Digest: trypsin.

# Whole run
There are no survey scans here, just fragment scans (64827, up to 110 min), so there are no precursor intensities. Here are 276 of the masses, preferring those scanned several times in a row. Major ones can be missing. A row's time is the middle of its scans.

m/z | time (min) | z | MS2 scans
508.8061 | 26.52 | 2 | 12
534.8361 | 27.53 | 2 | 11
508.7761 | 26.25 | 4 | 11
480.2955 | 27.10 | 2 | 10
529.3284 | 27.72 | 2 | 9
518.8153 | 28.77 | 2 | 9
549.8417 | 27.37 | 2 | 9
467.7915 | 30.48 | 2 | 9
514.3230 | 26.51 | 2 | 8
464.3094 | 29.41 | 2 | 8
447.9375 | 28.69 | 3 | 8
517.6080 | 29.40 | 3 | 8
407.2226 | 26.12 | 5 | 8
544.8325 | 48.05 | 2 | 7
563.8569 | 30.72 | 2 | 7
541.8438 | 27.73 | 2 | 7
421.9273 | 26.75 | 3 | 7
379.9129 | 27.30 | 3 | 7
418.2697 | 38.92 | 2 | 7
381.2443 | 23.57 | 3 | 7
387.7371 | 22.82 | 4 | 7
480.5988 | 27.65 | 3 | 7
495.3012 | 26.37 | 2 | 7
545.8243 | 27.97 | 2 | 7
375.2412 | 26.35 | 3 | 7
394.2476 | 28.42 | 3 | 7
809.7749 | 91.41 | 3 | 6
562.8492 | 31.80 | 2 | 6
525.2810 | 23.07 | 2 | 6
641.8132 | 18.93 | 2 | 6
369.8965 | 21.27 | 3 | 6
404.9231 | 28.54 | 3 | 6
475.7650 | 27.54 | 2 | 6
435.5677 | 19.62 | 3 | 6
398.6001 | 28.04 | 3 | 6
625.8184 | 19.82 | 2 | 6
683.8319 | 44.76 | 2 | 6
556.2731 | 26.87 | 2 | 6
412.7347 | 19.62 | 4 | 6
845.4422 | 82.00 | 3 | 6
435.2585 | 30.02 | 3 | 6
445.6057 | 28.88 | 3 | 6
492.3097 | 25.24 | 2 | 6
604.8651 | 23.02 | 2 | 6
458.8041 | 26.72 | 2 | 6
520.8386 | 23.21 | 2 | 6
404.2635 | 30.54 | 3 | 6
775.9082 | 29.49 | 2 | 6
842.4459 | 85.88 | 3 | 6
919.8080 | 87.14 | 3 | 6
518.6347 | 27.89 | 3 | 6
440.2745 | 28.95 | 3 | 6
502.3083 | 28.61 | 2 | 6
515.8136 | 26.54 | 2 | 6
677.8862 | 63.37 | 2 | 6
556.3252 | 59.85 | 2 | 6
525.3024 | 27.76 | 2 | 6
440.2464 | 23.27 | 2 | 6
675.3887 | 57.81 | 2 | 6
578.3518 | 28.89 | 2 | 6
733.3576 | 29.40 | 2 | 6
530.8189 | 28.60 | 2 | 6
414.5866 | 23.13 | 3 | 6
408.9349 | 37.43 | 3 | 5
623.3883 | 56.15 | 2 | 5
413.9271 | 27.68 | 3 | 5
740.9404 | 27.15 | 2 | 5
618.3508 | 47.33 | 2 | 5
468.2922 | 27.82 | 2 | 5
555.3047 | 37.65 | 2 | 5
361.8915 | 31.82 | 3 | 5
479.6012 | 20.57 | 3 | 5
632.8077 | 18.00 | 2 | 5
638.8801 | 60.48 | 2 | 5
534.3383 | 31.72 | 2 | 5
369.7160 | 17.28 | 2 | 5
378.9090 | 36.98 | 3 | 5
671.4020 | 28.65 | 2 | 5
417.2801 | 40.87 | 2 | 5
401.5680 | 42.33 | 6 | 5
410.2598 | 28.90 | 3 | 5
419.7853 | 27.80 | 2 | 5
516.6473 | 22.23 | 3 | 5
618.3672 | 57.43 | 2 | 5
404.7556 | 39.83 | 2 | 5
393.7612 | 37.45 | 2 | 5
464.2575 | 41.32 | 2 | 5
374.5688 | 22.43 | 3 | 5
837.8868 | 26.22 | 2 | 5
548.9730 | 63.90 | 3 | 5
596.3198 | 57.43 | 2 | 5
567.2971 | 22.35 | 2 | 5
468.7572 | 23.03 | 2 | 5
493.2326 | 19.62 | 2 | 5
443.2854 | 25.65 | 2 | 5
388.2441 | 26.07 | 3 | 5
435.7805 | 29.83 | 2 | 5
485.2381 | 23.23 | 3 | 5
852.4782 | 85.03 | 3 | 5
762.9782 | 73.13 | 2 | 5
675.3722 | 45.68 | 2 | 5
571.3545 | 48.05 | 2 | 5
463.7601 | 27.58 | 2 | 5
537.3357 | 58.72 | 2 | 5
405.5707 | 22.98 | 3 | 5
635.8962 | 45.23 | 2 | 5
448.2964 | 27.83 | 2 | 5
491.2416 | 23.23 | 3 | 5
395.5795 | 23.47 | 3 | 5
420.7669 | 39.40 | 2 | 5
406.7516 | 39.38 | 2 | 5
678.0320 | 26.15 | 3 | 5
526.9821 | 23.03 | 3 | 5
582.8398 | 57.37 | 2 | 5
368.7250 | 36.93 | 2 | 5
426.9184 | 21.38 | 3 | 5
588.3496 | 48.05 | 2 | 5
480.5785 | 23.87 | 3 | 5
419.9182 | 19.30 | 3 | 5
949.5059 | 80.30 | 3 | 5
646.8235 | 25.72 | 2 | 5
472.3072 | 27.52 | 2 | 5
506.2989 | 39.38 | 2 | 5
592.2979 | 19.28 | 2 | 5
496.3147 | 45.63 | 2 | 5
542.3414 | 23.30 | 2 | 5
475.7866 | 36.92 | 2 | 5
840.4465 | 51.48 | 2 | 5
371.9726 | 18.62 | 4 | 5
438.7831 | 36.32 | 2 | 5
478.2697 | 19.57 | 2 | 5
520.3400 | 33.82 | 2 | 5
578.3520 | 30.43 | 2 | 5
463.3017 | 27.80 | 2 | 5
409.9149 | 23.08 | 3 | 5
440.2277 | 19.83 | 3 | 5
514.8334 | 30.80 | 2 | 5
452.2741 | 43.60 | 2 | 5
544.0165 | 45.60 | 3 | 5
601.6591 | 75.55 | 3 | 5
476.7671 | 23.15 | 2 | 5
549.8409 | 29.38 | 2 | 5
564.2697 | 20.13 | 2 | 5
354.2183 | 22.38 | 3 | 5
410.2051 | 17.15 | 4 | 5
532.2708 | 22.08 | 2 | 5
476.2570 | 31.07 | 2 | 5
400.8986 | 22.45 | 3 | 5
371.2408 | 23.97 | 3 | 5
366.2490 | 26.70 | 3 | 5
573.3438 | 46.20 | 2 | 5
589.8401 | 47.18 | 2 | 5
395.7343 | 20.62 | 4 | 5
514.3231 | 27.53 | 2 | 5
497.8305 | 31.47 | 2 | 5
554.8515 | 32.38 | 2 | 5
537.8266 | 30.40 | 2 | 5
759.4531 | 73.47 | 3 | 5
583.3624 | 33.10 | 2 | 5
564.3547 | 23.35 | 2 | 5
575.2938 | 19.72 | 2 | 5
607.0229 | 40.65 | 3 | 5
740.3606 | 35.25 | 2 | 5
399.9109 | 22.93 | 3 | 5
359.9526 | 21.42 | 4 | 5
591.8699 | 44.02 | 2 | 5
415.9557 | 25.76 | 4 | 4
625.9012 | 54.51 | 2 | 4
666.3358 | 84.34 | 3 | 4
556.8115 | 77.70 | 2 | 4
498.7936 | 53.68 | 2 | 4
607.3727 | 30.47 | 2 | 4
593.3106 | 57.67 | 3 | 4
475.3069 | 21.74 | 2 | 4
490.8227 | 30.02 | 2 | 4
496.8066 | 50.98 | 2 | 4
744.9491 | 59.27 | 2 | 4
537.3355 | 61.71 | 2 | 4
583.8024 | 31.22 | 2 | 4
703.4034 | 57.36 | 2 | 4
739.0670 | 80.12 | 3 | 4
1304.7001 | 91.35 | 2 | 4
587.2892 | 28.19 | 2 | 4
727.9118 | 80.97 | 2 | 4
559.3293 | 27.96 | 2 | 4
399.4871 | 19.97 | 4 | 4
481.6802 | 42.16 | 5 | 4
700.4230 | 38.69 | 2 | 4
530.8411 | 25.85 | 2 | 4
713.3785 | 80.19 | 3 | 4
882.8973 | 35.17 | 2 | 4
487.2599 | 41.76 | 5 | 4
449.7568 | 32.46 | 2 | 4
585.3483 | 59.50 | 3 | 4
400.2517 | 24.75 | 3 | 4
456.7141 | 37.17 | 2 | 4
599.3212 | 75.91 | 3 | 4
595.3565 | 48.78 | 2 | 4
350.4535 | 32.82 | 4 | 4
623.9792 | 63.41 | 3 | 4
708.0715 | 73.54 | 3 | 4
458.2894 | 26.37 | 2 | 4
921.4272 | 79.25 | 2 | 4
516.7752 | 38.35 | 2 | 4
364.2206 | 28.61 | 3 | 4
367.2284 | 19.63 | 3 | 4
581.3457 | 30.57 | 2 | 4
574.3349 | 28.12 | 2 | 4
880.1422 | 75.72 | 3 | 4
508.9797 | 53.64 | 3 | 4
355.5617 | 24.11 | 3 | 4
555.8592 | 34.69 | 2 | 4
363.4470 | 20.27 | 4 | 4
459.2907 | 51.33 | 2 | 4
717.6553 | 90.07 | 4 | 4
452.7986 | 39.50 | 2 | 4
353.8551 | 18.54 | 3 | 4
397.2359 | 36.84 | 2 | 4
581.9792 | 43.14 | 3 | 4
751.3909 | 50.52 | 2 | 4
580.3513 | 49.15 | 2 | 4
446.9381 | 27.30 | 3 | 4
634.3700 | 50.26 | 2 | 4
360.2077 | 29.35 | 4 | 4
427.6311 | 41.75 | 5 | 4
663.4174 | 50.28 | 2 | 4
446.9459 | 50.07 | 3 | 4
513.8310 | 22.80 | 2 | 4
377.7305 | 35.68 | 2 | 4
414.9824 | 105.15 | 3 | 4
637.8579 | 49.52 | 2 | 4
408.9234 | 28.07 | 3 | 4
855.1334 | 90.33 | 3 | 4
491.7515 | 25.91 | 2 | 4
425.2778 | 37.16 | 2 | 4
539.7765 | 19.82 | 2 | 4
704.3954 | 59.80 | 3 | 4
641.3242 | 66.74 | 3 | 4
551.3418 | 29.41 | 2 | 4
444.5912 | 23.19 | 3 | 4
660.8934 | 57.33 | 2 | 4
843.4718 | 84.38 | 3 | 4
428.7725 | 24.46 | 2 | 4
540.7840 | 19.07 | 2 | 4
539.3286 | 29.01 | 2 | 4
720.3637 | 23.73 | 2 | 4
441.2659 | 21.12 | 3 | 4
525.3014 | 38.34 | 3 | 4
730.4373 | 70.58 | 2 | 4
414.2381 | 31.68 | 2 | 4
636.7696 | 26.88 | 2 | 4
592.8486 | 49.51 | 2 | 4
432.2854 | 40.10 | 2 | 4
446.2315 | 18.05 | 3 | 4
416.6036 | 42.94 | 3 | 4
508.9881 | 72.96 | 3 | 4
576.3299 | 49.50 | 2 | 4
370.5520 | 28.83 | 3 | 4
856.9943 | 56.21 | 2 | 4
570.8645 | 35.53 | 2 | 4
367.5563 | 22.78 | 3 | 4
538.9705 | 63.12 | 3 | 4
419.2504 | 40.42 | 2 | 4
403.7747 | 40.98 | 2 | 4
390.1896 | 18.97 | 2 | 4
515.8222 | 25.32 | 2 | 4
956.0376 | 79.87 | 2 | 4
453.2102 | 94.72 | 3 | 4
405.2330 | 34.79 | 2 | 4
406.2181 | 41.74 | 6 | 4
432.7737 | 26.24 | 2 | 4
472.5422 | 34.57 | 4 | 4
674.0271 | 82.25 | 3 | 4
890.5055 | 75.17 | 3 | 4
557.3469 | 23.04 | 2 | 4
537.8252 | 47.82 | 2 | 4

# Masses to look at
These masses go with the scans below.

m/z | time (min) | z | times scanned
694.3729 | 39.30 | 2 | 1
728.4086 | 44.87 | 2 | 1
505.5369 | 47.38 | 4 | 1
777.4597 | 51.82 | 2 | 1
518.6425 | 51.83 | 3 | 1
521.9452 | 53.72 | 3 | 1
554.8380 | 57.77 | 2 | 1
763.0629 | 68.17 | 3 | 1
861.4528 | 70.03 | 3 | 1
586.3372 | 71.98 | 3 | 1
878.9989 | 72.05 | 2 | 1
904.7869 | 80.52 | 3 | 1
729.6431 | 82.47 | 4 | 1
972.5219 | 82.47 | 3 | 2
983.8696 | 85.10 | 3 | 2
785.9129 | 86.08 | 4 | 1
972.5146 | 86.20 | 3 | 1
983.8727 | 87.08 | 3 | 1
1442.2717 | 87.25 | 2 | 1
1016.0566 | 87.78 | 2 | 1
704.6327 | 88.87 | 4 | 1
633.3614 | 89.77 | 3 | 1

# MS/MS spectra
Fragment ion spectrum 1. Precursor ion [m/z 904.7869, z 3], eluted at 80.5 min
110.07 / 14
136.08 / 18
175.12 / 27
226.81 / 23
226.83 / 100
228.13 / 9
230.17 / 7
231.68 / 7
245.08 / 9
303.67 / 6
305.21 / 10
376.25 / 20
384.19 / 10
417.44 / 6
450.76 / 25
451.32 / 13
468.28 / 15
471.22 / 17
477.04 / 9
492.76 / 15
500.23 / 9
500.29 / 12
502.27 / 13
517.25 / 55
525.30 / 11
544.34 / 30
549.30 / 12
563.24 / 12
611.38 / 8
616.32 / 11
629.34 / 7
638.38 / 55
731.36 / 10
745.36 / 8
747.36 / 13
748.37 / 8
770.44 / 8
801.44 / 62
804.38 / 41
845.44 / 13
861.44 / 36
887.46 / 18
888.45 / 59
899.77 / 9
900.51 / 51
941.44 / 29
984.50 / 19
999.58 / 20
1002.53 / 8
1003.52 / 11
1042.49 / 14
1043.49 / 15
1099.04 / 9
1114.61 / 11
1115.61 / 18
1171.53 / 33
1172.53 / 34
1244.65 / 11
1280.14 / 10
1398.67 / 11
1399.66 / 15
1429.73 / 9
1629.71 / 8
Proposed sequence: (tmtpro)-YGLYVVDEANIETHGMVPMNR - confident
Fragment annotation:
* 175.12 = y1
* 517.25 = y4
* 616.32 = y5
* 747.36 = y6
* 804.38 = y7
* 941.44 = y8
* 471.22 = y8 2+
* 1042.49 = y9
* 1171.53 = y10
* 1398.67 = y12
* 468.28 = b1
* 525.30 = b2
* 638.38 = b3
* 801.44 = b4
* 900.51 = b5
* 999.58 = b6
* 1114.61 = b7
* 500.23 = y4-NH3
* 228.13 = int NI
* 245.08 = int DE
* 110.07 = imm(H)
* 136.08 = imm(Y)
* 305.21 = intact tag
* 1043.49 = y9 iso1
* 1172.53 = y10 iso1
* 1399.66 = y12 iso1

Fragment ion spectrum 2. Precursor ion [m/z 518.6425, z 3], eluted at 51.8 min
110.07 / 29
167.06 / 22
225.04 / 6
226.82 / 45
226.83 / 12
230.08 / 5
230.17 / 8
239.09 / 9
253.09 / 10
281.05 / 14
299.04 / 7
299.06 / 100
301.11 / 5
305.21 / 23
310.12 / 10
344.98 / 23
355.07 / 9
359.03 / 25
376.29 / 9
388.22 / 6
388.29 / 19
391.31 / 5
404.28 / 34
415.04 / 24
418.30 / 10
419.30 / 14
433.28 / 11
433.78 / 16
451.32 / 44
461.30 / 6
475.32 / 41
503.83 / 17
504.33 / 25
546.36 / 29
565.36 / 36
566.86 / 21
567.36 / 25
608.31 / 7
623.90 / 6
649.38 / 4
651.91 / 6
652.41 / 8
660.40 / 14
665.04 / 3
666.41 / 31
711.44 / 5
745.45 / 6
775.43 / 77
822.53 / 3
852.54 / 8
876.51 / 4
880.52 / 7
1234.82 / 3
Proposed sequence: (tmtpro)-VAANDLTNK(tmtpro) - confident
Fragment annotation:
* 451.32 = y1
* 565.36 = y2
* 666.41 = y3
* 404.28 = b1
* 475.32 = b2
* 546.36 = b3
* 660.40 = b4
* 775.43 = b5
* 649.38 = y3-NH3
* 876.51 = y5-H2O
* 376.29 = a1
* 301.11 = int AND
* 305.21 = intact tag

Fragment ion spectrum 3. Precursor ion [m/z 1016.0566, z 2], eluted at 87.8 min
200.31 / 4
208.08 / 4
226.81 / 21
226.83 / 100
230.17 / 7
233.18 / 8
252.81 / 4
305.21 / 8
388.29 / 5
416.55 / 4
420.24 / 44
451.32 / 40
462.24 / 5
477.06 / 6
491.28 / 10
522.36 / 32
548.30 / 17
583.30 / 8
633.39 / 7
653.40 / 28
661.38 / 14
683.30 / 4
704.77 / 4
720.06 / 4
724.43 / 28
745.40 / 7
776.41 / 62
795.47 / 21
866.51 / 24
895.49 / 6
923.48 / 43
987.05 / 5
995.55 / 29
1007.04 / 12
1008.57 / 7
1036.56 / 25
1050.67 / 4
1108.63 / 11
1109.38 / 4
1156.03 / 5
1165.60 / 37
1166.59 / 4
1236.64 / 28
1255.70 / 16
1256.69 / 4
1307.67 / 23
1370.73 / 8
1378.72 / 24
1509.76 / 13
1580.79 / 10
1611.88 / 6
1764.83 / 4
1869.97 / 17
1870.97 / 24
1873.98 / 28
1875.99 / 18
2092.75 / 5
Proposed sequence: (tmtpro)-DAGLDFIEAAAMAK(tmtpro) - confident
Fragment annotation:
* 451.32 = y1
* 522.36 = y2
* 653.40 = y3
* 724.43 = y4
* 795.47 = y5
* 866.51 = y6
* 995.55 = y7
* 1108.63 = y8
* 1255.70 = y9
* 1370.73 = y10
* 1611.88 = y13
* 420.24 = b1
* 491.28 = b2
* 548.30 = b3
* 661.38 = b4
* 776.41 = b5
* 923.48 = b6
* 1036.56 = b7
* 1165.60 = b8
* 1236.64 = b9
* 1307.67 = b10
* 1378.72 = b11
* 1509.76 = b12
* 1580.79 = b13
* 633.39 = a4
* 895.49 = a6
* 1008.57 = a7
* 1007.04 = prec-H2O 2+
* 305.21 = intact tag

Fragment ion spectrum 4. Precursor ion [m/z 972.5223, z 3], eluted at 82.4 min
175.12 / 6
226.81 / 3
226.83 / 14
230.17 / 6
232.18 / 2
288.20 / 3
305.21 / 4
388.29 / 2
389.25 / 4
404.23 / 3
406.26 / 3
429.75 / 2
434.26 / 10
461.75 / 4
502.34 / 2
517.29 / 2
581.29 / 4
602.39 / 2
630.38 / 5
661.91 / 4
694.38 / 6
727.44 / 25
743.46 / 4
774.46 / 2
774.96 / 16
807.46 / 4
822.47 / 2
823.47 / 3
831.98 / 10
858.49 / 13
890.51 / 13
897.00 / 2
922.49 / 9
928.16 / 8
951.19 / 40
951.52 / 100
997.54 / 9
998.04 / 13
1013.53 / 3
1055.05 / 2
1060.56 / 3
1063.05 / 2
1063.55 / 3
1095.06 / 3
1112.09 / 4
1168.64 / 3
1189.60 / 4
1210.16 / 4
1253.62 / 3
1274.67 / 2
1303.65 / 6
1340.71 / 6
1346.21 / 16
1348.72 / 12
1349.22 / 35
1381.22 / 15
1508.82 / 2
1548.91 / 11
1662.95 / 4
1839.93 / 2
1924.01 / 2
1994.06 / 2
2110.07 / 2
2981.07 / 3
Proposed sequence: (tmtpro)-EM(ox)LLDAMENPEK(tmtpro)YPQLTIR - confident
Fragment annotation:
* 175.12 = y1
* 288.20 = y2
* 389.25 = y3
* 502.34 = y4
* 727.44 = y6
* 890.51 = y7
* 661.91 = y8 2+
* 1548.91 = y10
* 774.96 = y10 2+
* 1662.95 = y11
* 831.98 = y11 2+
* 1994.06 = y14
* 997.54 = y14 2+
* 1055.05 = y15 2+
* 434.26 = b1
* 581.29 = b2
* 694.38 = b3
* 807.46 = b4
* 922.49 = b5
* 1253.62 = b8
* 1013.53 = b12 2+
* 1095.06 = b13 2+
* 823.47 = y11-NH3 2+
* 517.29 = b2-CH4SO
* 630.38 = b3-CH4SO
* 743.46 = b4-CH4SO
* 858.49 = b5-CH4SO
* 1060.56 = b7-CH4SO
* 1189.60 = b8-CH4SO
* 1303.65 = b9-CH4SO
* 406.26 = a1
* 951.19 = prec-CH4SO 3+
* 822.47 = int PEK(tmtpro)Y
* 305.21 = intact tag
* 951.52 = prec-CH4SO 3+ iso1
* 998.04 = y14 2+ iso1

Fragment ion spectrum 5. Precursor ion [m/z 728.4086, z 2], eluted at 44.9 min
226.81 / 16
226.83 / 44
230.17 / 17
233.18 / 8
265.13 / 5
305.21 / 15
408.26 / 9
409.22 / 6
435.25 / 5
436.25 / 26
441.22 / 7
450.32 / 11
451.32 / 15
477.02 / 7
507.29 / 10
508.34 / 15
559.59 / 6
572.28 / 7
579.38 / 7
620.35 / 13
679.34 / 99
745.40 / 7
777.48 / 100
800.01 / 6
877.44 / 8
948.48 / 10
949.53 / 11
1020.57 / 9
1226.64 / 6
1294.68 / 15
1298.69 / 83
Proposed sequence: (tmtpro)-MAGDPTAGK(tmtpro) - confident
Fragment annotation:
* 451.32 = y1
* 508.34 = y2
* 579.38 = y3
* 777.48 = y5
* 949.53 = y7
* 1020.57 = y8
* 436.25 = b1
* 507.29 = b2
* 679.34 = b4
* 877.44 = b6
* 948.48 = b7
* 408.26 = a1
* 305.21 = intact tag

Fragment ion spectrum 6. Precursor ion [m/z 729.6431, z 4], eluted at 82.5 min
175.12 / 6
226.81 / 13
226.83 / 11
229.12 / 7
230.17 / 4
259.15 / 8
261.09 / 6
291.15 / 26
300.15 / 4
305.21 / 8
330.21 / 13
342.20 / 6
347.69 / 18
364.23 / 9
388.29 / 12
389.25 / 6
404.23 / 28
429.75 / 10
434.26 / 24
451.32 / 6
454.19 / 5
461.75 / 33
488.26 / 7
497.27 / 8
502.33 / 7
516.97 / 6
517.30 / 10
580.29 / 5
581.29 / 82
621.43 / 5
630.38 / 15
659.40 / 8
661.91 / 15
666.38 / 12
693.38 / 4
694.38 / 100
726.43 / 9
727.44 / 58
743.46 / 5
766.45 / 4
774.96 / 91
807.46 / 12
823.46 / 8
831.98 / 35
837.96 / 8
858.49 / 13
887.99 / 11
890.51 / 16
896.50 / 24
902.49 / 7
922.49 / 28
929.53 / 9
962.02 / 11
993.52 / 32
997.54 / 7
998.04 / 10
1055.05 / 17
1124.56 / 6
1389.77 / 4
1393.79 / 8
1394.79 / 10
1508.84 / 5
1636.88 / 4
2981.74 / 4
Same neutral mass as scan 4, in a different charge state and at about the same time. The peaks in common include scan 4's y4, y6, y7, y8 2+, y10 2+, y11 2+, y14 2+ and y15 2+.
Proposed sequence: (tmtpro)-EM(ox)LLDAMENPEK(tmtpro)YPQLTIR - confident
Fragment annotation:
* 175.12 = y1
* 389.25 = y3
* 502.33 = y4
* 727.44 = y6
* 364.23 = y6 2+
* 890.51 = y7
* 661.91 = y8 2+
* 726.43 = y9 2+
* 774.96 = y10 2+
* 516.97 = y10 3+
* 831.98 = y11 2+
* 896.50 = y12 2+
* 962.02 = y13 2+
* 997.54 = y14 2+
* 1055.05 = y15 2+
* 434.26 = b1
* 581.29 = b2
* 694.38 = b3
* 807.46 = b4
* 922.49 = b5
* 993.52 = b6
* 1124.56 = b7
* 766.45 = y10-NH3 2+
* 823.46 = y11-NH3 2+
* 887.99 = y12-NH3 2+
* 743.46 = b4-CH4SO
* 858.49 = b5-CH4SO
* 929.53 = b6-CH4SO
* 666.38 = a3
* 229.12 = int LD
* 261.09 = int ME
* 300.15 = int LDA
* 342.20 = int LLD
* 659.40 = int PEK(tmtpro)
* 305.21 = intact tag
* 998.04 = y14 2+ iso1

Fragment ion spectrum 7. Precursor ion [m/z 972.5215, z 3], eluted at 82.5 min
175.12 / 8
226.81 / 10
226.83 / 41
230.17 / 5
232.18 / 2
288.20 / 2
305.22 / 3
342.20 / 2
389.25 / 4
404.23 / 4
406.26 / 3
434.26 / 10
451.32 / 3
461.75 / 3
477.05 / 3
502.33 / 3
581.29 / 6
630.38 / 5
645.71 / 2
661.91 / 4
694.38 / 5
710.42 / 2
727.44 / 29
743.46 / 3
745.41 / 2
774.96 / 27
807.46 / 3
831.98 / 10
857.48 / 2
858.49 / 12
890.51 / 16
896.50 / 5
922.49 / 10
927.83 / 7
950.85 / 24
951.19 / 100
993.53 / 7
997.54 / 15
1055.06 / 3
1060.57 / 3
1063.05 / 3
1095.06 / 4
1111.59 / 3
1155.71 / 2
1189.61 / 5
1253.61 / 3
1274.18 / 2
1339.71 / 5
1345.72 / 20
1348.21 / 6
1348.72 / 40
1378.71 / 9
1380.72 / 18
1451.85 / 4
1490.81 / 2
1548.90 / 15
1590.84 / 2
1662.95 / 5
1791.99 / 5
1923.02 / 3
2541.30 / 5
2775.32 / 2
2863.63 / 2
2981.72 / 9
Same neutral mass as scan 6, at another charge and at about the same time. The peaks in common include that scan's y6, y7, y8 2+, y10 2+, y11 2+, y12 2+, y14 2+ and y15 2+.
Proposed sequence: (tmtpro)-EM(ox)LLDAMENPEK(tmtpro)YPQLTIR - confident
Fragment annotation:
* 175.12 = y1
* 288.20 = y2
* 389.25 = y3
* 502.33 = y4
* 727.44 = y6
* 890.51 = y7
* 661.91 = y8 2+
* 1451.85 = y9
* 1548.90 = y10
* 774.96 = y10 2+
* 1662.95 = y11
* 831.98 = y11 2+
* 1791.99 = y12
* 896.50 = y12 2+
* 1923.02 = y13
* 997.54 = y14 2+
* 1055.06 = y15 2+
* 1111.59 = y16 2+
* 434.26 = b1
* 581.29 = b2
* 694.38 = b3
* 807.46 = b4
* 922.49 = b5
* 993.53 = b6
* 1253.61 = b8
* 1095.06 = b13 2+
* 710.42 = y6-NH3
* 630.38 = b3-CH4SO
* 743.46 = b4-CH4SO
* 858.49 = b5-CH4SO
* 1060.57 = b7-CH4SO
* 1189.61 = b8-CH4SO
* 406.26 = a1
* 951.19 = prec-CH4SO 3+
* 342.20 = int LLD
* 305.22 = intact tag

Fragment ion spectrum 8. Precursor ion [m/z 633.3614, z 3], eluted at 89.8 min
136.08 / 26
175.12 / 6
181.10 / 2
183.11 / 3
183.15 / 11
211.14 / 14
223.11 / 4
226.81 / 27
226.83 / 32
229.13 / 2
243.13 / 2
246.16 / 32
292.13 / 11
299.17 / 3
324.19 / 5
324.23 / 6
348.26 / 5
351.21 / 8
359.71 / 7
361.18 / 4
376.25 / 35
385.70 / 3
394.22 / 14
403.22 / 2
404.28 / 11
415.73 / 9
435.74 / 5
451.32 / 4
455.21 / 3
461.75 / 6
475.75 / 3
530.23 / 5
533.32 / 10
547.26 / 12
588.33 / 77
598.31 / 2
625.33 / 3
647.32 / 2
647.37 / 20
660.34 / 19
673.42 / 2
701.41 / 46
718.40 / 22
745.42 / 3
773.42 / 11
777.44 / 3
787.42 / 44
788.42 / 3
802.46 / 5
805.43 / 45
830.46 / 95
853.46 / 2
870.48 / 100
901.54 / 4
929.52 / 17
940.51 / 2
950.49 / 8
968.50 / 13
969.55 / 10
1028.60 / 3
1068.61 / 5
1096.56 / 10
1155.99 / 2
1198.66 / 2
Proposed sequence: (tmtpro)-APDIEVVPLIWDAR - confident
Fragment annotation:
* 175.12 = y1
* 246.16 = y2
* 361.18 = y3
* 181.10 = y3 2+
* 547.26 = y4
* 660.34 = y5
* 773.42 = y6
* 870.48 = y7
* 435.74 = y7 2+
* 969.55 = y8
* 1068.61 = y9
* 376.25 = b1
* 588.33 = b3
* 701.41 = b4
* 830.46 = b5
* 929.52 = b6
* 1028.60 = b7
* 229.13 = y2-NH3
* 530.23 = y4-NH3
* 853.46 = y7-NH3
* 348.26 = a1
* 673.42 = a4
* 802.46 = a5
* 183.15 = int PL-CO
* 211.14 = int PL
* 243.13 = int IE
* 324.23 = int PLI
* 455.21 = int PDIE
* 625.33 = int PLIWD

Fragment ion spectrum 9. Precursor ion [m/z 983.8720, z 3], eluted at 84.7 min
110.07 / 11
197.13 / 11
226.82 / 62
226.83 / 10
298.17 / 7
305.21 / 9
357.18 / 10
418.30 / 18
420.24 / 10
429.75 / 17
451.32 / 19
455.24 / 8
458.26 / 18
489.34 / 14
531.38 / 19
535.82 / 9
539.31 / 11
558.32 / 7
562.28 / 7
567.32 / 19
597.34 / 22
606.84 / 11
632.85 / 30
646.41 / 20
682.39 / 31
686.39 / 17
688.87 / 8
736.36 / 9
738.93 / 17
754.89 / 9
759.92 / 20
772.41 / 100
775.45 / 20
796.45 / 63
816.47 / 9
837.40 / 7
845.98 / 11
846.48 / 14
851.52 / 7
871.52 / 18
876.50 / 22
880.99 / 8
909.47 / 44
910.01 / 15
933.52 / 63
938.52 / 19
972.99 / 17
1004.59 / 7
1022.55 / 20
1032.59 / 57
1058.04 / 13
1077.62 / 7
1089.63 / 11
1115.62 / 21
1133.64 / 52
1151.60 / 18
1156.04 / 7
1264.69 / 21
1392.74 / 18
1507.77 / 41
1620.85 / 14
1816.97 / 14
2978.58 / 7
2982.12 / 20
Proposed sequence: (tmtpro)-LIDETGVTPVIN(deam)QIELHPLMQQR - fairly confident
Fragment annotation:
* 562.28 = y4
* 772.41 = y6
* 909.47 = y7
* 455.24 = y7 2+
* 1022.55 = y8
* 1151.60 = y9
* 1264.69 = y10
* 632.85 = y10 2+
* 1392.74 = y11
* 1507.77 = y12
* 1620.85 = y13
* 1816.97 = y15
* 418.30 = b1
* 531.38 = b2
* 646.41 = b3
* 775.45 = b4
* 876.50 = b5
* 933.52 = b6
* 1032.59 = b7
* 1133.64 = b8
* 1115.62 = b8-H2O
* 1004.59 = a7
* 197.13 = int PV
* 298.17 = int VTP
* 357.18 = int IN(deam)Q
* 110.07 = imm(H)
* 305.21 = intact tag

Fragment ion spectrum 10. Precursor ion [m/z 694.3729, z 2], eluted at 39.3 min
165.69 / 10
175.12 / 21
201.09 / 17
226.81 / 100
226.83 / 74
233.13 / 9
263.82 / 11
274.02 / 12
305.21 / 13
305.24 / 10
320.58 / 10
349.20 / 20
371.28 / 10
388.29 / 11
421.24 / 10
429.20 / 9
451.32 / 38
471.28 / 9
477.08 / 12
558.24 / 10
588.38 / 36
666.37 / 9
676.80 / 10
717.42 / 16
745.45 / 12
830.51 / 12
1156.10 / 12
Proposed sequence: AEVEELEHK(tmtpro) - confident
Fragment annotation:
* 451.32 = y1
* 588.38 = y2
* 717.42 = y3
* 830.51 = y4
* 201.09 = b2
* 429.20 = b4
* 558.24 = b5
* 471.28 = y5-H2O 2+
* 305.21 = intact tag

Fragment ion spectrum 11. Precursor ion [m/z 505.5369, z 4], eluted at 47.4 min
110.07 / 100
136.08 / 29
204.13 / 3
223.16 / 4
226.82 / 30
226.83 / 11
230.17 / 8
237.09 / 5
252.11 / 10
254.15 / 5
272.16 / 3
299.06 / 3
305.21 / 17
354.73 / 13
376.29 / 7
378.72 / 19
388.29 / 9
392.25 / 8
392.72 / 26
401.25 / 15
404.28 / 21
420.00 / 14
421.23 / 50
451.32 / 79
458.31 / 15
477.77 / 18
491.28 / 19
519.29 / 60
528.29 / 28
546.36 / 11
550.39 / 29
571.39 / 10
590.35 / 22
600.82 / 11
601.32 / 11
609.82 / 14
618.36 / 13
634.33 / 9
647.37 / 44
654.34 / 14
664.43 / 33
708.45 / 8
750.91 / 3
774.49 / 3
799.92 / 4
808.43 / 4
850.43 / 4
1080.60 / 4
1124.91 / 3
Proposed sequence: (tmtpro)-VN(deam)AGHGLTYHNVK(tmtpro) - confident
Fragment annotation:
* 451.32 = y1
* 550.39 = y2
* 664.43 = y3
* 401.25 = y4 2+
* 618.36 = y8 2+
* 750.91 = y11 2+
* 808.43 = y12 2+
* 404.28 = b1
* 590.35 = b3
* 647.37 = b4
* 392.72 = b5 2+
* 421.23 = b6 2+
* 477.77 = b7 2+
* 528.29 = b8 2+
* 609.82 = b9 2+
* 799.92 = y12-NH3 2+
* 519.29 = b8-H2O 2+
* 600.82 = b9-H2O 2+
* 376.29 = a1
* 252.11 = int HN
* 254.15 = int GLT-H2O
* 272.16 = int GLT
* 110.07 = imm(H)
* 136.08 = imm(Y)
* 305.21 = intact tag
* 601.32 = b9-H2O 2+ iso1

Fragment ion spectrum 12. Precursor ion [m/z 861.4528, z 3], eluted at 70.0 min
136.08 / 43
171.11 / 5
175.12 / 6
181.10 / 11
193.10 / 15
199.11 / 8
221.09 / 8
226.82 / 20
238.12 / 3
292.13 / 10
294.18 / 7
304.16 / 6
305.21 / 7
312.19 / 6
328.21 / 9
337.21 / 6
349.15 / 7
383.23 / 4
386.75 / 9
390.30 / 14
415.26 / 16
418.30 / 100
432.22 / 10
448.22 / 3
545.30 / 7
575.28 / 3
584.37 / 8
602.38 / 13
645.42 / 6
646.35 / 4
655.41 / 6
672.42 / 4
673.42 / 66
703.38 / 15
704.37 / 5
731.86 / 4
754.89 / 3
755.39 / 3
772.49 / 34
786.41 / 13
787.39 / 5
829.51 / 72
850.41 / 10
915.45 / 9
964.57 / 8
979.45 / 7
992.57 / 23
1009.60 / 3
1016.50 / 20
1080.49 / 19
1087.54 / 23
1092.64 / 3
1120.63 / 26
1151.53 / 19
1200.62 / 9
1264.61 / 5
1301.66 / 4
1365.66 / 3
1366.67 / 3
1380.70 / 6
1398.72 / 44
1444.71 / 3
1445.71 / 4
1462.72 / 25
Proposed sequence: (tmtpro)-IPSAVGYQPTLATEM(ox)GTLQER - confident
Fragment annotation:
* 175.12 = y1
* 304.16 = y2
* 432.22 = y3
* 545.30 = y4
* 646.35 = y5
* 703.38 = y6
* 850.41 = y7
* 979.45 = y8
* 1080.49 = y9
* 1151.53 = y10
* 1264.61 = y11
* 1365.66 = y12
* 1462.72 = y13
* 731.86 = y13 2+
* 418.30 = b1
* 602.38 = b3
* 673.42 = b4
* 772.49 = b5
* 829.51 = b6
* 992.57 = b7
* 1120.63 = b8
* 786.41 = y7-CH4SO
* 915.45 = y8-CH4SO
* 1016.50 = y9-CH4SO
* 1087.54 = y10-CH4SO
* 1200.62 = y11-CH4SO
* 1301.66 = y12-CH4SO
* 1398.72 = y13-CH4SO
* 1444.71 = y13-H2O
* 584.37 = b3-H2O
* 655.41 = b4-H2O
* 390.30 = a1
* 645.42 = a4
* 964.57 = a7
* 1092.64 = a8
* 171.11 = int AV
* 181.10 = int PT-H2O
* 193.10 = int GY-CO
* 199.11 = int PT
* 221.09 = int GY
* 292.13 = int YQ
* 294.18 = int PTL-H2O
* 312.19 = int PTL
* 349.15 = int GYQ
* 383.23 = int PTLA
* 448.22 = int VGYQ
* 575.28 = int PSAVGY
* 136.08 = imm(Y)
* 305.21 = intact tag
* 1366.67 = y12 iso1
* 1445.71 = y13-H2O iso1

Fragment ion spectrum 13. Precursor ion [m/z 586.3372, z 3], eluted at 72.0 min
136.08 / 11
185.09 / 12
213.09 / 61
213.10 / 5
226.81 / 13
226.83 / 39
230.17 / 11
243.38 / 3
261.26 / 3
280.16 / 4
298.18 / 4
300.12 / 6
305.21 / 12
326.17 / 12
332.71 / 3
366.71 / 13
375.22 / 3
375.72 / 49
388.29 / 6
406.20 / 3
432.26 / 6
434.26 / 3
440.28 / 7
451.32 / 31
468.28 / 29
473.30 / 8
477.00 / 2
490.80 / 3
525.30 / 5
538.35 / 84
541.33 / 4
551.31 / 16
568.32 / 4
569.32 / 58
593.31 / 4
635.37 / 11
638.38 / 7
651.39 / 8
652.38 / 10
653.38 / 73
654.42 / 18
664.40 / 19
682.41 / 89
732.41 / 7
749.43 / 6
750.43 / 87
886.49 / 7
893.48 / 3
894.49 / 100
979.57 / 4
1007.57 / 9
Proposed sequence: (tmtpro)-YTLPDLPDSK(tmtpro) - confident
Fragment annotation:
* 451.32 = y1
* 538.35 = y2
* 653.38 = y3
* 750.43 = y4
* 375.72 = y4 2+
* 432.26 = y5 2+
* 468.28 = b1
* 569.32 = b2
* 682.41 = b3
* 894.49 = b5
* 1007.57 = b6
* 635.37 = y3-H2O
* 732.41 = y4-H2O
* 366.71 = y4-H2O 2+
* 551.31 = b2-H2O
* 664.40 = b3-H2O
* 440.28 = a1
* 541.33 = a2
* 979.57 = a6
* 185.09 = int PD-CO
* 213.09 = int PD
* 300.12 = int PDS
* 326.17 = int LPD
* 136.08 = imm(Y)
* 305.21 = intact tag

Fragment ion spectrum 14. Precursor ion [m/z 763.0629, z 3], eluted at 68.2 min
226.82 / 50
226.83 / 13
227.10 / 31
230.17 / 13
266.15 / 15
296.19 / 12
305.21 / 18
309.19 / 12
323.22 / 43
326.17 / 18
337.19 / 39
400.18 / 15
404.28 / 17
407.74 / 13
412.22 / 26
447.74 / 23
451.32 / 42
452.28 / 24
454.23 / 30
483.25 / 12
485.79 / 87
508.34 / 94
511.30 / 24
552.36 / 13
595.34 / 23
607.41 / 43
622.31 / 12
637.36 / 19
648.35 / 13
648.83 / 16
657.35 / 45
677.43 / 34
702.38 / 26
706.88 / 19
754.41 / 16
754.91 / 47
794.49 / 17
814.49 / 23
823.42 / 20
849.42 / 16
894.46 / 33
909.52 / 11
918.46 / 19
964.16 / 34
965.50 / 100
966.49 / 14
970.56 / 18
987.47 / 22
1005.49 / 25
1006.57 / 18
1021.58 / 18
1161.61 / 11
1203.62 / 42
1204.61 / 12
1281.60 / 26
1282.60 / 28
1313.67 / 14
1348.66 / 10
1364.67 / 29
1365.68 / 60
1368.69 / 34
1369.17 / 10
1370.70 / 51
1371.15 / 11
Proposed sequence: (tmtpro)-FSYSESFEPSSQVGK(tmtpro) - confident
Fragment annotation:
* 451.32 = y1
* 508.34 = y2
* 607.41 = y3
* 909.52 = y6
* 1006.57 = y7
* 452.28 = b1
* 702.38 = b3
* 918.46 = b5
* 1005.49 = b6
* 1281.60 = b8
* 987.47 = b6-H2O
* 400.18 = int PSSQ
* 305.21 = intact tag
* 1282.60 = b8 iso1

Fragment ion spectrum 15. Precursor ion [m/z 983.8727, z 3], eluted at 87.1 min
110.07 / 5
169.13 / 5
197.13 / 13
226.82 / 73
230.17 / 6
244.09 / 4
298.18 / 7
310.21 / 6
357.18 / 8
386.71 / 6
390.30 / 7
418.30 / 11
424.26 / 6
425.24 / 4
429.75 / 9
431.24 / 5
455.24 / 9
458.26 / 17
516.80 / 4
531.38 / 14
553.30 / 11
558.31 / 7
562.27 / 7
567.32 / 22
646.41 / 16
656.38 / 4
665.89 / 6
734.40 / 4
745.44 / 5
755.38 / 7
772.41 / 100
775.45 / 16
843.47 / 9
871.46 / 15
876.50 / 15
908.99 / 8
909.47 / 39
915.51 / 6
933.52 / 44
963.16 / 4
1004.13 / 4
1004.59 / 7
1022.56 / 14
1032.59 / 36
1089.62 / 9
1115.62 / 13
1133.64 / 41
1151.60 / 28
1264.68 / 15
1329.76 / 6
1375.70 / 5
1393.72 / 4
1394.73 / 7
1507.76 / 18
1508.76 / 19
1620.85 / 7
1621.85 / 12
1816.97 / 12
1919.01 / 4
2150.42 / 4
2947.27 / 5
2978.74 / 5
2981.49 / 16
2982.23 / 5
The same precursor as scan 9, but 2 min later. A modification may sit on another residue here, which would move the fragments between the two sites. The peaks in common include that scan's y7, y7 2+, y8, y9, y10, y12, y13 and y15.
Proposed sequence: (tmtpro)-LIDETGVTPVINQ(deam)IELHPLMQQR - leaning / (tmtpro)-LIDETGVTPVIN(deam)QIELHPLMQQR - doubtful
These differ only in where the modification sits.
Fragment annotation under the best match:
* 431.24 = y3
* 562.27 = y4
* 772.41 = y6
* 386.71 = y6 2+
* 909.47 = y7
* 455.24 = y7 2+
* 1022.56 = y8
* 1151.60 = y9
* 1264.68 = y10
* 1393.72 = y11
* 1507.76 = y12
* 1620.85 = y13
* 1816.97 = y15
* 908.99 = y15 2+
* 418.30 = b1
* 531.38 = b2
* 646.41 = b3
* 775.45 = b4
* 876.50 = b5
* 933.52 = b6
* 1032.59 = b7
* 1133.64 = b8
* 1329.76 = b10
* 755.38 = y6-NH3
* 915.51 = b6-H2O
* 1115.62 = b8-H2O
* 390.30 = a1
* 1004.59 = a7
* 169.13 = int PV-CO
* 197.13 = int PV
* 244.09 = int NQ(deam)
* 298.18 = int VTP
* 310.21 = int PVI
* 357.18 = int INQ(deam)
* 424.26 = int PVIN
* 553.30 = int PVINQ(deam)
* 110.07 = imm(H)
* 1508.76 = y12 iso1
* 1621.85 = y13 iso1

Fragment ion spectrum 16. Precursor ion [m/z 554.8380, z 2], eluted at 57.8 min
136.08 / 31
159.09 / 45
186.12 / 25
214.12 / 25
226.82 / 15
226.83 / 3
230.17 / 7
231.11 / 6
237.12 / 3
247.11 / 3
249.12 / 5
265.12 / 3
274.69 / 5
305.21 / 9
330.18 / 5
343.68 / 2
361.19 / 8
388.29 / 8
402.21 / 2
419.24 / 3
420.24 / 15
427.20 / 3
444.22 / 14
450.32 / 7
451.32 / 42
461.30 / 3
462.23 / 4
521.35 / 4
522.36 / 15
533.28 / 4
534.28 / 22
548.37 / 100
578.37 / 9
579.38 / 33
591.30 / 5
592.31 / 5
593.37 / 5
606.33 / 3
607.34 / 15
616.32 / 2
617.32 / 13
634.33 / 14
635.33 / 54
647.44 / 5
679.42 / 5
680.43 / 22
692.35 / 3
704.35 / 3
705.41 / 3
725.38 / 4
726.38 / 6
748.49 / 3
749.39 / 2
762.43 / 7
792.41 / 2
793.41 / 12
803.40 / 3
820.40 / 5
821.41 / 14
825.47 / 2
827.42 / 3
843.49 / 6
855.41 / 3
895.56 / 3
Proposed sequence: NVFTVPK(tmtpro) - confident
Fragment annotation:
* 451.32 = y1
* 548.37 = y2
* 647.44 = y3
* 748.49 = y4
* 895.56 = y5
* 214.12 = b2
* 361.19 = b3
* 462.23 = b4
* 444.22 = b4-H2O
* 186.12 = a2
* 305.21 = intact tag

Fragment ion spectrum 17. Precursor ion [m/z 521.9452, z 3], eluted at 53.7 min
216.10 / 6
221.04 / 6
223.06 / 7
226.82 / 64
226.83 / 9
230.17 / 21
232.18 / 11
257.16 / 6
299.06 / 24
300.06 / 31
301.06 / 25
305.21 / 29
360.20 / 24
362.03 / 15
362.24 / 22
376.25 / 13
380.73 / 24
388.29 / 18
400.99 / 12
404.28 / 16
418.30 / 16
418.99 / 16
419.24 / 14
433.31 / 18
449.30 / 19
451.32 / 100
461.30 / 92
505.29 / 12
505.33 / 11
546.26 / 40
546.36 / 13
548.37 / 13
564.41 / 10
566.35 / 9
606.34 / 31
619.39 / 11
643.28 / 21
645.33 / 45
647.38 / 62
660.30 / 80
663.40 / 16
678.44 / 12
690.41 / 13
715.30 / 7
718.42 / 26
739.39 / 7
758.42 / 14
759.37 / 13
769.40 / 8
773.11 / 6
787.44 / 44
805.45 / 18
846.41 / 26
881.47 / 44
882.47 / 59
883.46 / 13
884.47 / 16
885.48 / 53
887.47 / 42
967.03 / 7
Proposed sequence: (tmtpro)-GVWASVNGEGQR - confident
Fragment annotation:
* 360.20 = y3
* 546.26 = y5
* 660.30 = y6
* 759.37 = y7
* 846.41 = y8
* 362.24 = b1
* 461.30 = b2
* 647.38 = b3
* 718.42 = b4
* 805.45 = b5
* 643.28 = y6-NH3
* 787.44 = b5-H2O
* 433.31 = a2
* 619.39 = a3
* 305.21 = intact tag

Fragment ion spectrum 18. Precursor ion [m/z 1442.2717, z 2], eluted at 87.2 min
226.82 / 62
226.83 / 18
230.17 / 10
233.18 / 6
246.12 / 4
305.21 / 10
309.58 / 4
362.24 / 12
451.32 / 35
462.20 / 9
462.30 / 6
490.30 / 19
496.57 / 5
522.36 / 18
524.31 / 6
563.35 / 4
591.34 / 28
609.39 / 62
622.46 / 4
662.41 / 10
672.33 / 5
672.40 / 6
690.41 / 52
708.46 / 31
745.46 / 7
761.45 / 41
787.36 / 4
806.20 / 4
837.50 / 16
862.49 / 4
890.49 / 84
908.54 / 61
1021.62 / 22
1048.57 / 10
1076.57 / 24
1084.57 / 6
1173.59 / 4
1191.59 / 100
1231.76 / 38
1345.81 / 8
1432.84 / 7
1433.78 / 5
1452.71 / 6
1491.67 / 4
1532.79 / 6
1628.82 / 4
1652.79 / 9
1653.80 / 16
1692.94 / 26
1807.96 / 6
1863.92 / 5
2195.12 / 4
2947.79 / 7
Proposed sequence: (tmtpro)-GQTVAEWDPYSNPIIAEVSAK(tmtpro) - confident
Fragment annotation:
* 451.32 = y1
* 522.36 = y2
* 609.39 = y3
* 708.46 = y4
* 837.50 = y5
* 908.54 = y6
* 1021.62 = y7
* 1231.76 = y9
* 1345.81 = y10
* 1432.84 = y11
* 1692.94 = y13
* 1807.96 = y14
* 362.24 = b1
* 490.30 = b2
* 591.34 = b3
* 690.41 = b4
* 761.45 = b5
* 890.49 = b6
* 1076.57 = b7
* 1191.59 = b8
* 1652.79 = b12
* 672.40 = b4-H2O
* 1173.59 = b8-H2O
* 462.30 = a2
* 563.35 = a3
* 662.41 = a4
* 1048.57 = a7
* 462.20 = int PYSN
* 524.31 = int PIIAE
* 672.33 = int PYSNPI
* 305.21 = intact tag
* 1653.80 = b12 iso1

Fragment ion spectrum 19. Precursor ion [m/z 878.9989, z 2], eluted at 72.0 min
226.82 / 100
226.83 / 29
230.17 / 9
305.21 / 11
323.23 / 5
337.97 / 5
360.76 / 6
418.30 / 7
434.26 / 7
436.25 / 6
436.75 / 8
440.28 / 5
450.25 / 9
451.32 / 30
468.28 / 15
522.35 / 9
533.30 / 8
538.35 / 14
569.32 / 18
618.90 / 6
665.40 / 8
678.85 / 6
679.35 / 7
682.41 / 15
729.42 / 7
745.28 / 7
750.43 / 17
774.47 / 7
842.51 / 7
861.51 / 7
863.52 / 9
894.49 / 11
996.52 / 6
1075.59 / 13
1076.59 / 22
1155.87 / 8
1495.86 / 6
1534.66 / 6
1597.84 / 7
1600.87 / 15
The same neutral mass as scan 13, at another charge and at about the same time. The peaks in common include that scan's b1, b2, b3, b5, y1, y2 and y4.
Proposed sequence: (tmtpro)-YTLPDLPDSK(tmtpro) - confident
Fragment annotation:
* 451.32 = y1
* 538.35 = y2
* 750.43 = y4
* 863.52 = y5
* 1075.59 = y7
* 468.28 = b1
* 569.32 = b2
* 682.41 = b3
* 894.49 = b5
* 440.28 = a1
* 305.21 = intact tag

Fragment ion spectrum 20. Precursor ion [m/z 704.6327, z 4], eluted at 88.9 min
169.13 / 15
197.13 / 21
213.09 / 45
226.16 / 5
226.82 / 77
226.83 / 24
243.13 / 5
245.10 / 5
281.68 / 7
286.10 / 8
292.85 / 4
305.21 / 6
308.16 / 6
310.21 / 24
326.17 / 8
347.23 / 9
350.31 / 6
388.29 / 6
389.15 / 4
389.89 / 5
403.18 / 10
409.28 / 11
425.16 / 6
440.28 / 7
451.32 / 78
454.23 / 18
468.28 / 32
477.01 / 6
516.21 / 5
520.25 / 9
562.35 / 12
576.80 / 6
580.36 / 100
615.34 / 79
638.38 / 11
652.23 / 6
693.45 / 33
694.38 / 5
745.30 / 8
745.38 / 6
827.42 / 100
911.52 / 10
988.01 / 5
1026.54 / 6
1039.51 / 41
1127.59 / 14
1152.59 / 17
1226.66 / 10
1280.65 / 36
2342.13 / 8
Proposed sequence: (tmtpro)-YFPDPDLQPVIVTDSMIEK(tmtpro) - confident
Fragment annotation:
* 451.32 = y1
* 226.16 = y1 2+
* 580.36 = y2
* 693.45 = y3
* 347.23 = y3 2+
* 911.52 = y5
* 1026.54 = y6
* 1127.59 = y7
* 1226.66 = y8
* 468.28 = b1
* 615.34 = b2
* 827.42 = b4
* 1039.51 = b6
* 1152.59 = b7
* 1280.65 = b8
* 562.35 = y2-H2O
* 281.68 = y2-H2O 2+
* 440.28 = a1
* 169.13 = int PV-CO
* 197.13 = int PV
* 213.09 = int PD
* 243.13 = int IE
* 310.21 = int PVI
* 326.17 = int PDL
* 403.18 = int VTDS
* 409.28 = int PVIV
* 425.16 = int PDPD
* 454.23 = int PDLQ
* 305.21 = intact tag

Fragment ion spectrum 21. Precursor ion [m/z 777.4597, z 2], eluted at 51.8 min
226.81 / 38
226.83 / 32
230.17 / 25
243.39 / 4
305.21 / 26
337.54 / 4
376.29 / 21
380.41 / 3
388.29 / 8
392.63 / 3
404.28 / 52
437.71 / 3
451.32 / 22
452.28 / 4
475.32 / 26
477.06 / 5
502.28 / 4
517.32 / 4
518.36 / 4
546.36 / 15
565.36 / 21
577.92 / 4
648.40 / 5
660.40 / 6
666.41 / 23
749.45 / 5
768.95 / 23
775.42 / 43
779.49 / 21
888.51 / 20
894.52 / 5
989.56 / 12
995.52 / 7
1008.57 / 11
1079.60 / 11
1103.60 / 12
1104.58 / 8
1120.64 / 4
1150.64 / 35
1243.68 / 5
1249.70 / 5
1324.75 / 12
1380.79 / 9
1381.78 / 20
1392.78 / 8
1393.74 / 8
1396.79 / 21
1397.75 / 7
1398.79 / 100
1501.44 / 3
Same neutral mass as scan 2, at another charge and at about the same time. Shared peaks include that scan's b1, b2, b3, b4, b5, y1, y2 and y3.
Proposed sequence: (tmtpro)-VAANDLTNK(tmtpro) - confident
Fragment annotation:
* 451.32 = y1
* 565.36 = y2
* 666.41 = y3
* 779.49 = y4
* 894.52 = y5
* 1008.57 = y6
* 1079.60 = y7
* 1150.64 = y8
* 404.28 = b1
* 475.32 = b2
* 546.36 = b3
* 660.40 = b4
* 775.42 = b5
* 888.51 = b6
* 989.56 = b7
* 1103.60 = b8
* 648.40 = y3-H2O
* 376.29 = a1
* 518.36 = a3
* 768.95 = prec-NH3 2+
* 305.21 = intact tag

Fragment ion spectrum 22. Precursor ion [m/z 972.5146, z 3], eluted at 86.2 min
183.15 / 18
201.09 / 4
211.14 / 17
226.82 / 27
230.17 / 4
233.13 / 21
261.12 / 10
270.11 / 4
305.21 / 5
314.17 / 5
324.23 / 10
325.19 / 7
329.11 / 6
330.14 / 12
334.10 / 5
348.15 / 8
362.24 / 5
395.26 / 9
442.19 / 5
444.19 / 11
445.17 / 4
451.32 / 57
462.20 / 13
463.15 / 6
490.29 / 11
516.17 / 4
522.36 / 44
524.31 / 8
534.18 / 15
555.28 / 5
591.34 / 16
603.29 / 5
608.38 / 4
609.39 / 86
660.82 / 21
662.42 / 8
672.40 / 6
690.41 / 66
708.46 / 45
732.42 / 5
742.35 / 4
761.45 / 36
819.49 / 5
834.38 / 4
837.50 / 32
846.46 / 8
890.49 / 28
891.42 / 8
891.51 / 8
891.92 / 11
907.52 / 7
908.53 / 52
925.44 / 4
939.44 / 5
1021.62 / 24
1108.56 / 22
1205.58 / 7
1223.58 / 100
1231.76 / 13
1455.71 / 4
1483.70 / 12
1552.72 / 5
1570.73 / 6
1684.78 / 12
Against scan 18, the neutral mass is about 31.99 Da heavier. Recurring here: that scan's y1, y2, y3, y4, y5, y6, y7 and y9. Shifted by that mass: that scan's b7 to 1108.56, b8 to 1223.58, b12 to 1684.78.
Proposed sequence: (tmtpro)-GQTVAEW(diox)DPYSNPIIAEVSAK(tmtpro) - fairly confident
Fragment annotation:
* 451.32 = y1
* 522.36 = y2
* 609.39 = y3
* 708.46 = y4
* 837.50 = y5
* 908.53 = y6
* 1021.62 = y7
* 1231.76 = y9
* 362.24 = b1
* 490.29 = b2
* 591.34 = b3
* 690.41 = b4
* 761.45 = b5
* 890.49 = b6
* 1108.56 = b7
* 1223.58 = b8
* 1483.70 = b10
* 1570.73 = b11
* 1684.78 = b12
* 819.49 = y5-H2O
* 891.51 = y6-NH3
* 672.40 = b4-H2O
* 1205.58 = b8-H2O
* 1552.72 = b11-H2O
* 662.42 = a4
* 1455.71 = a10
* 183.15 = int PI-CO
* 201.09 = int AE
* 211.14 = int PI
* 233.13 = int PY-CO
* 261.12 = int PY
* 314.17 = int IAE
* 324.23 = int PII
* 325.19 = int NPI
* 330.14 = int PYS-H2O
* 334.10 = int W(diox)D
* 348.15 = int PYS
* 395.26 = int PIIA
* 462.20 = int PYSN
* 463.15 = int EW(diox)D
* 524.31 = int PIIAE
* 534.18 = int AEW(diox)D
* 305.21 = intact tag

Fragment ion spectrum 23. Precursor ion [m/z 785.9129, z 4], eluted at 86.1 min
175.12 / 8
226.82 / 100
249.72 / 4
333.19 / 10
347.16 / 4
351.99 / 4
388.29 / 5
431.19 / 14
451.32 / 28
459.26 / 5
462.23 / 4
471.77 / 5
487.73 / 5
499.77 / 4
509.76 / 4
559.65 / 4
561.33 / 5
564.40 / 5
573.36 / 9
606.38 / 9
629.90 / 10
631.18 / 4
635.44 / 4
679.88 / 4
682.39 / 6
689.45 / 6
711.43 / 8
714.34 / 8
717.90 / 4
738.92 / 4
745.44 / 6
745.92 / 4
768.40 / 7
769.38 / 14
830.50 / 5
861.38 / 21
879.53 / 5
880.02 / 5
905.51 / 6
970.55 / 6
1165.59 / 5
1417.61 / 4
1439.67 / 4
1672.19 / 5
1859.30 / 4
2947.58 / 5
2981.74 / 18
Proposed sequence: (tmtpro)-MYDM(ox)IVEEGTETYIDFK(tmtpro)K(tmtpro) - tentative / (tmtpro)-MYDM(ox)IVEEGTETYLDFK(tmtpro)K(tmtpro) - tentative
These differ only by I and L, which have the same mass.
Fragment annotation under the best match:
* 451.32 = y1
* 573.36 = y4 2+
* 629.90 = y5 2+
* 711.43 = y6 2+
* 905.51 = y10 2+
* 714.34 = b3
* 861.38 = b4

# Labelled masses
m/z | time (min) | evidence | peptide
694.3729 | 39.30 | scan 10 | AEVEELEHK(tmtpro)
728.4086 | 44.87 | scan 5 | (tmtpro)-MAGDPTAGK(tmtpro)
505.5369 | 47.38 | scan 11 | (tmtpro)-VN(deam)AGHGLTYHNVK(tmtpro)
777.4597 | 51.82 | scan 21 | (tmtpro)-VAANDLTNK(tmtpro)
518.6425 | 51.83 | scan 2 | (tmtpro)-VAANDLTNK(tmtpro)
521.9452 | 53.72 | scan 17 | (tmtpro)-GVWASVNGEGQR
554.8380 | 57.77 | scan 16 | NVFTVPK(tmtpro)
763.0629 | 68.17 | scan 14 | (tmtpro)-FSYSESFEPSSQVGK(tmtpro)
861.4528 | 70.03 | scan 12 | (tmtpro)-IPSAVGYQPTLATEM(ox)GTLQER
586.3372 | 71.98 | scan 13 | (tmtpro)-YTLPDLPDSK(tmtpro)
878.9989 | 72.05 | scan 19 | (tmtpro)-YTLPDLPDSK(tmtpro)
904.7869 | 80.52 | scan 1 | (tmtpro)-YGLYVVDEANIETHGMVPMNR
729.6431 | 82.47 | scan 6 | (tmtpro)-EM(ox)LLDAMENPEK(tmtpro)YPQLTIR
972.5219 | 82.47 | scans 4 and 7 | (tmtpro)-EM(ox)LLDAMENPEK(tmtpro)YPQLTIR
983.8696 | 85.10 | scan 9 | (tmtpro)-LIDETGVTPVIN(deam)QIELHPLMQQR
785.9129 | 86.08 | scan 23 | (tmtpro)-MYDM(ox)IVEEGTETYIDFK(tmtpro)K(tmtpro) (I or L uncertain)
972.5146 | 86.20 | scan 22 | (tmtpro)-GQTVAEW(diox)DPYSNPIIAEVSAK(tmtpro)
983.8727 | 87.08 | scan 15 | (tmtpro)-LIDETGVTPVINQ(deam)IELHPLMQQR (site uncertain)
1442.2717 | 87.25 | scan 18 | (tmtpro)-GQTVAEWDPYSNPIIAEVSAK(tmtpro)
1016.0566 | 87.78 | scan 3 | (tmtpro)-DAGLDFIEAAAMAK(tmtpro)
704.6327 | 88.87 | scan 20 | (tmtpro)-YFPDPDLQPVIVTDSMIEK(tmtpro)
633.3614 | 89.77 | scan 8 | (tmtpro)-APDIEVVPLIWDAR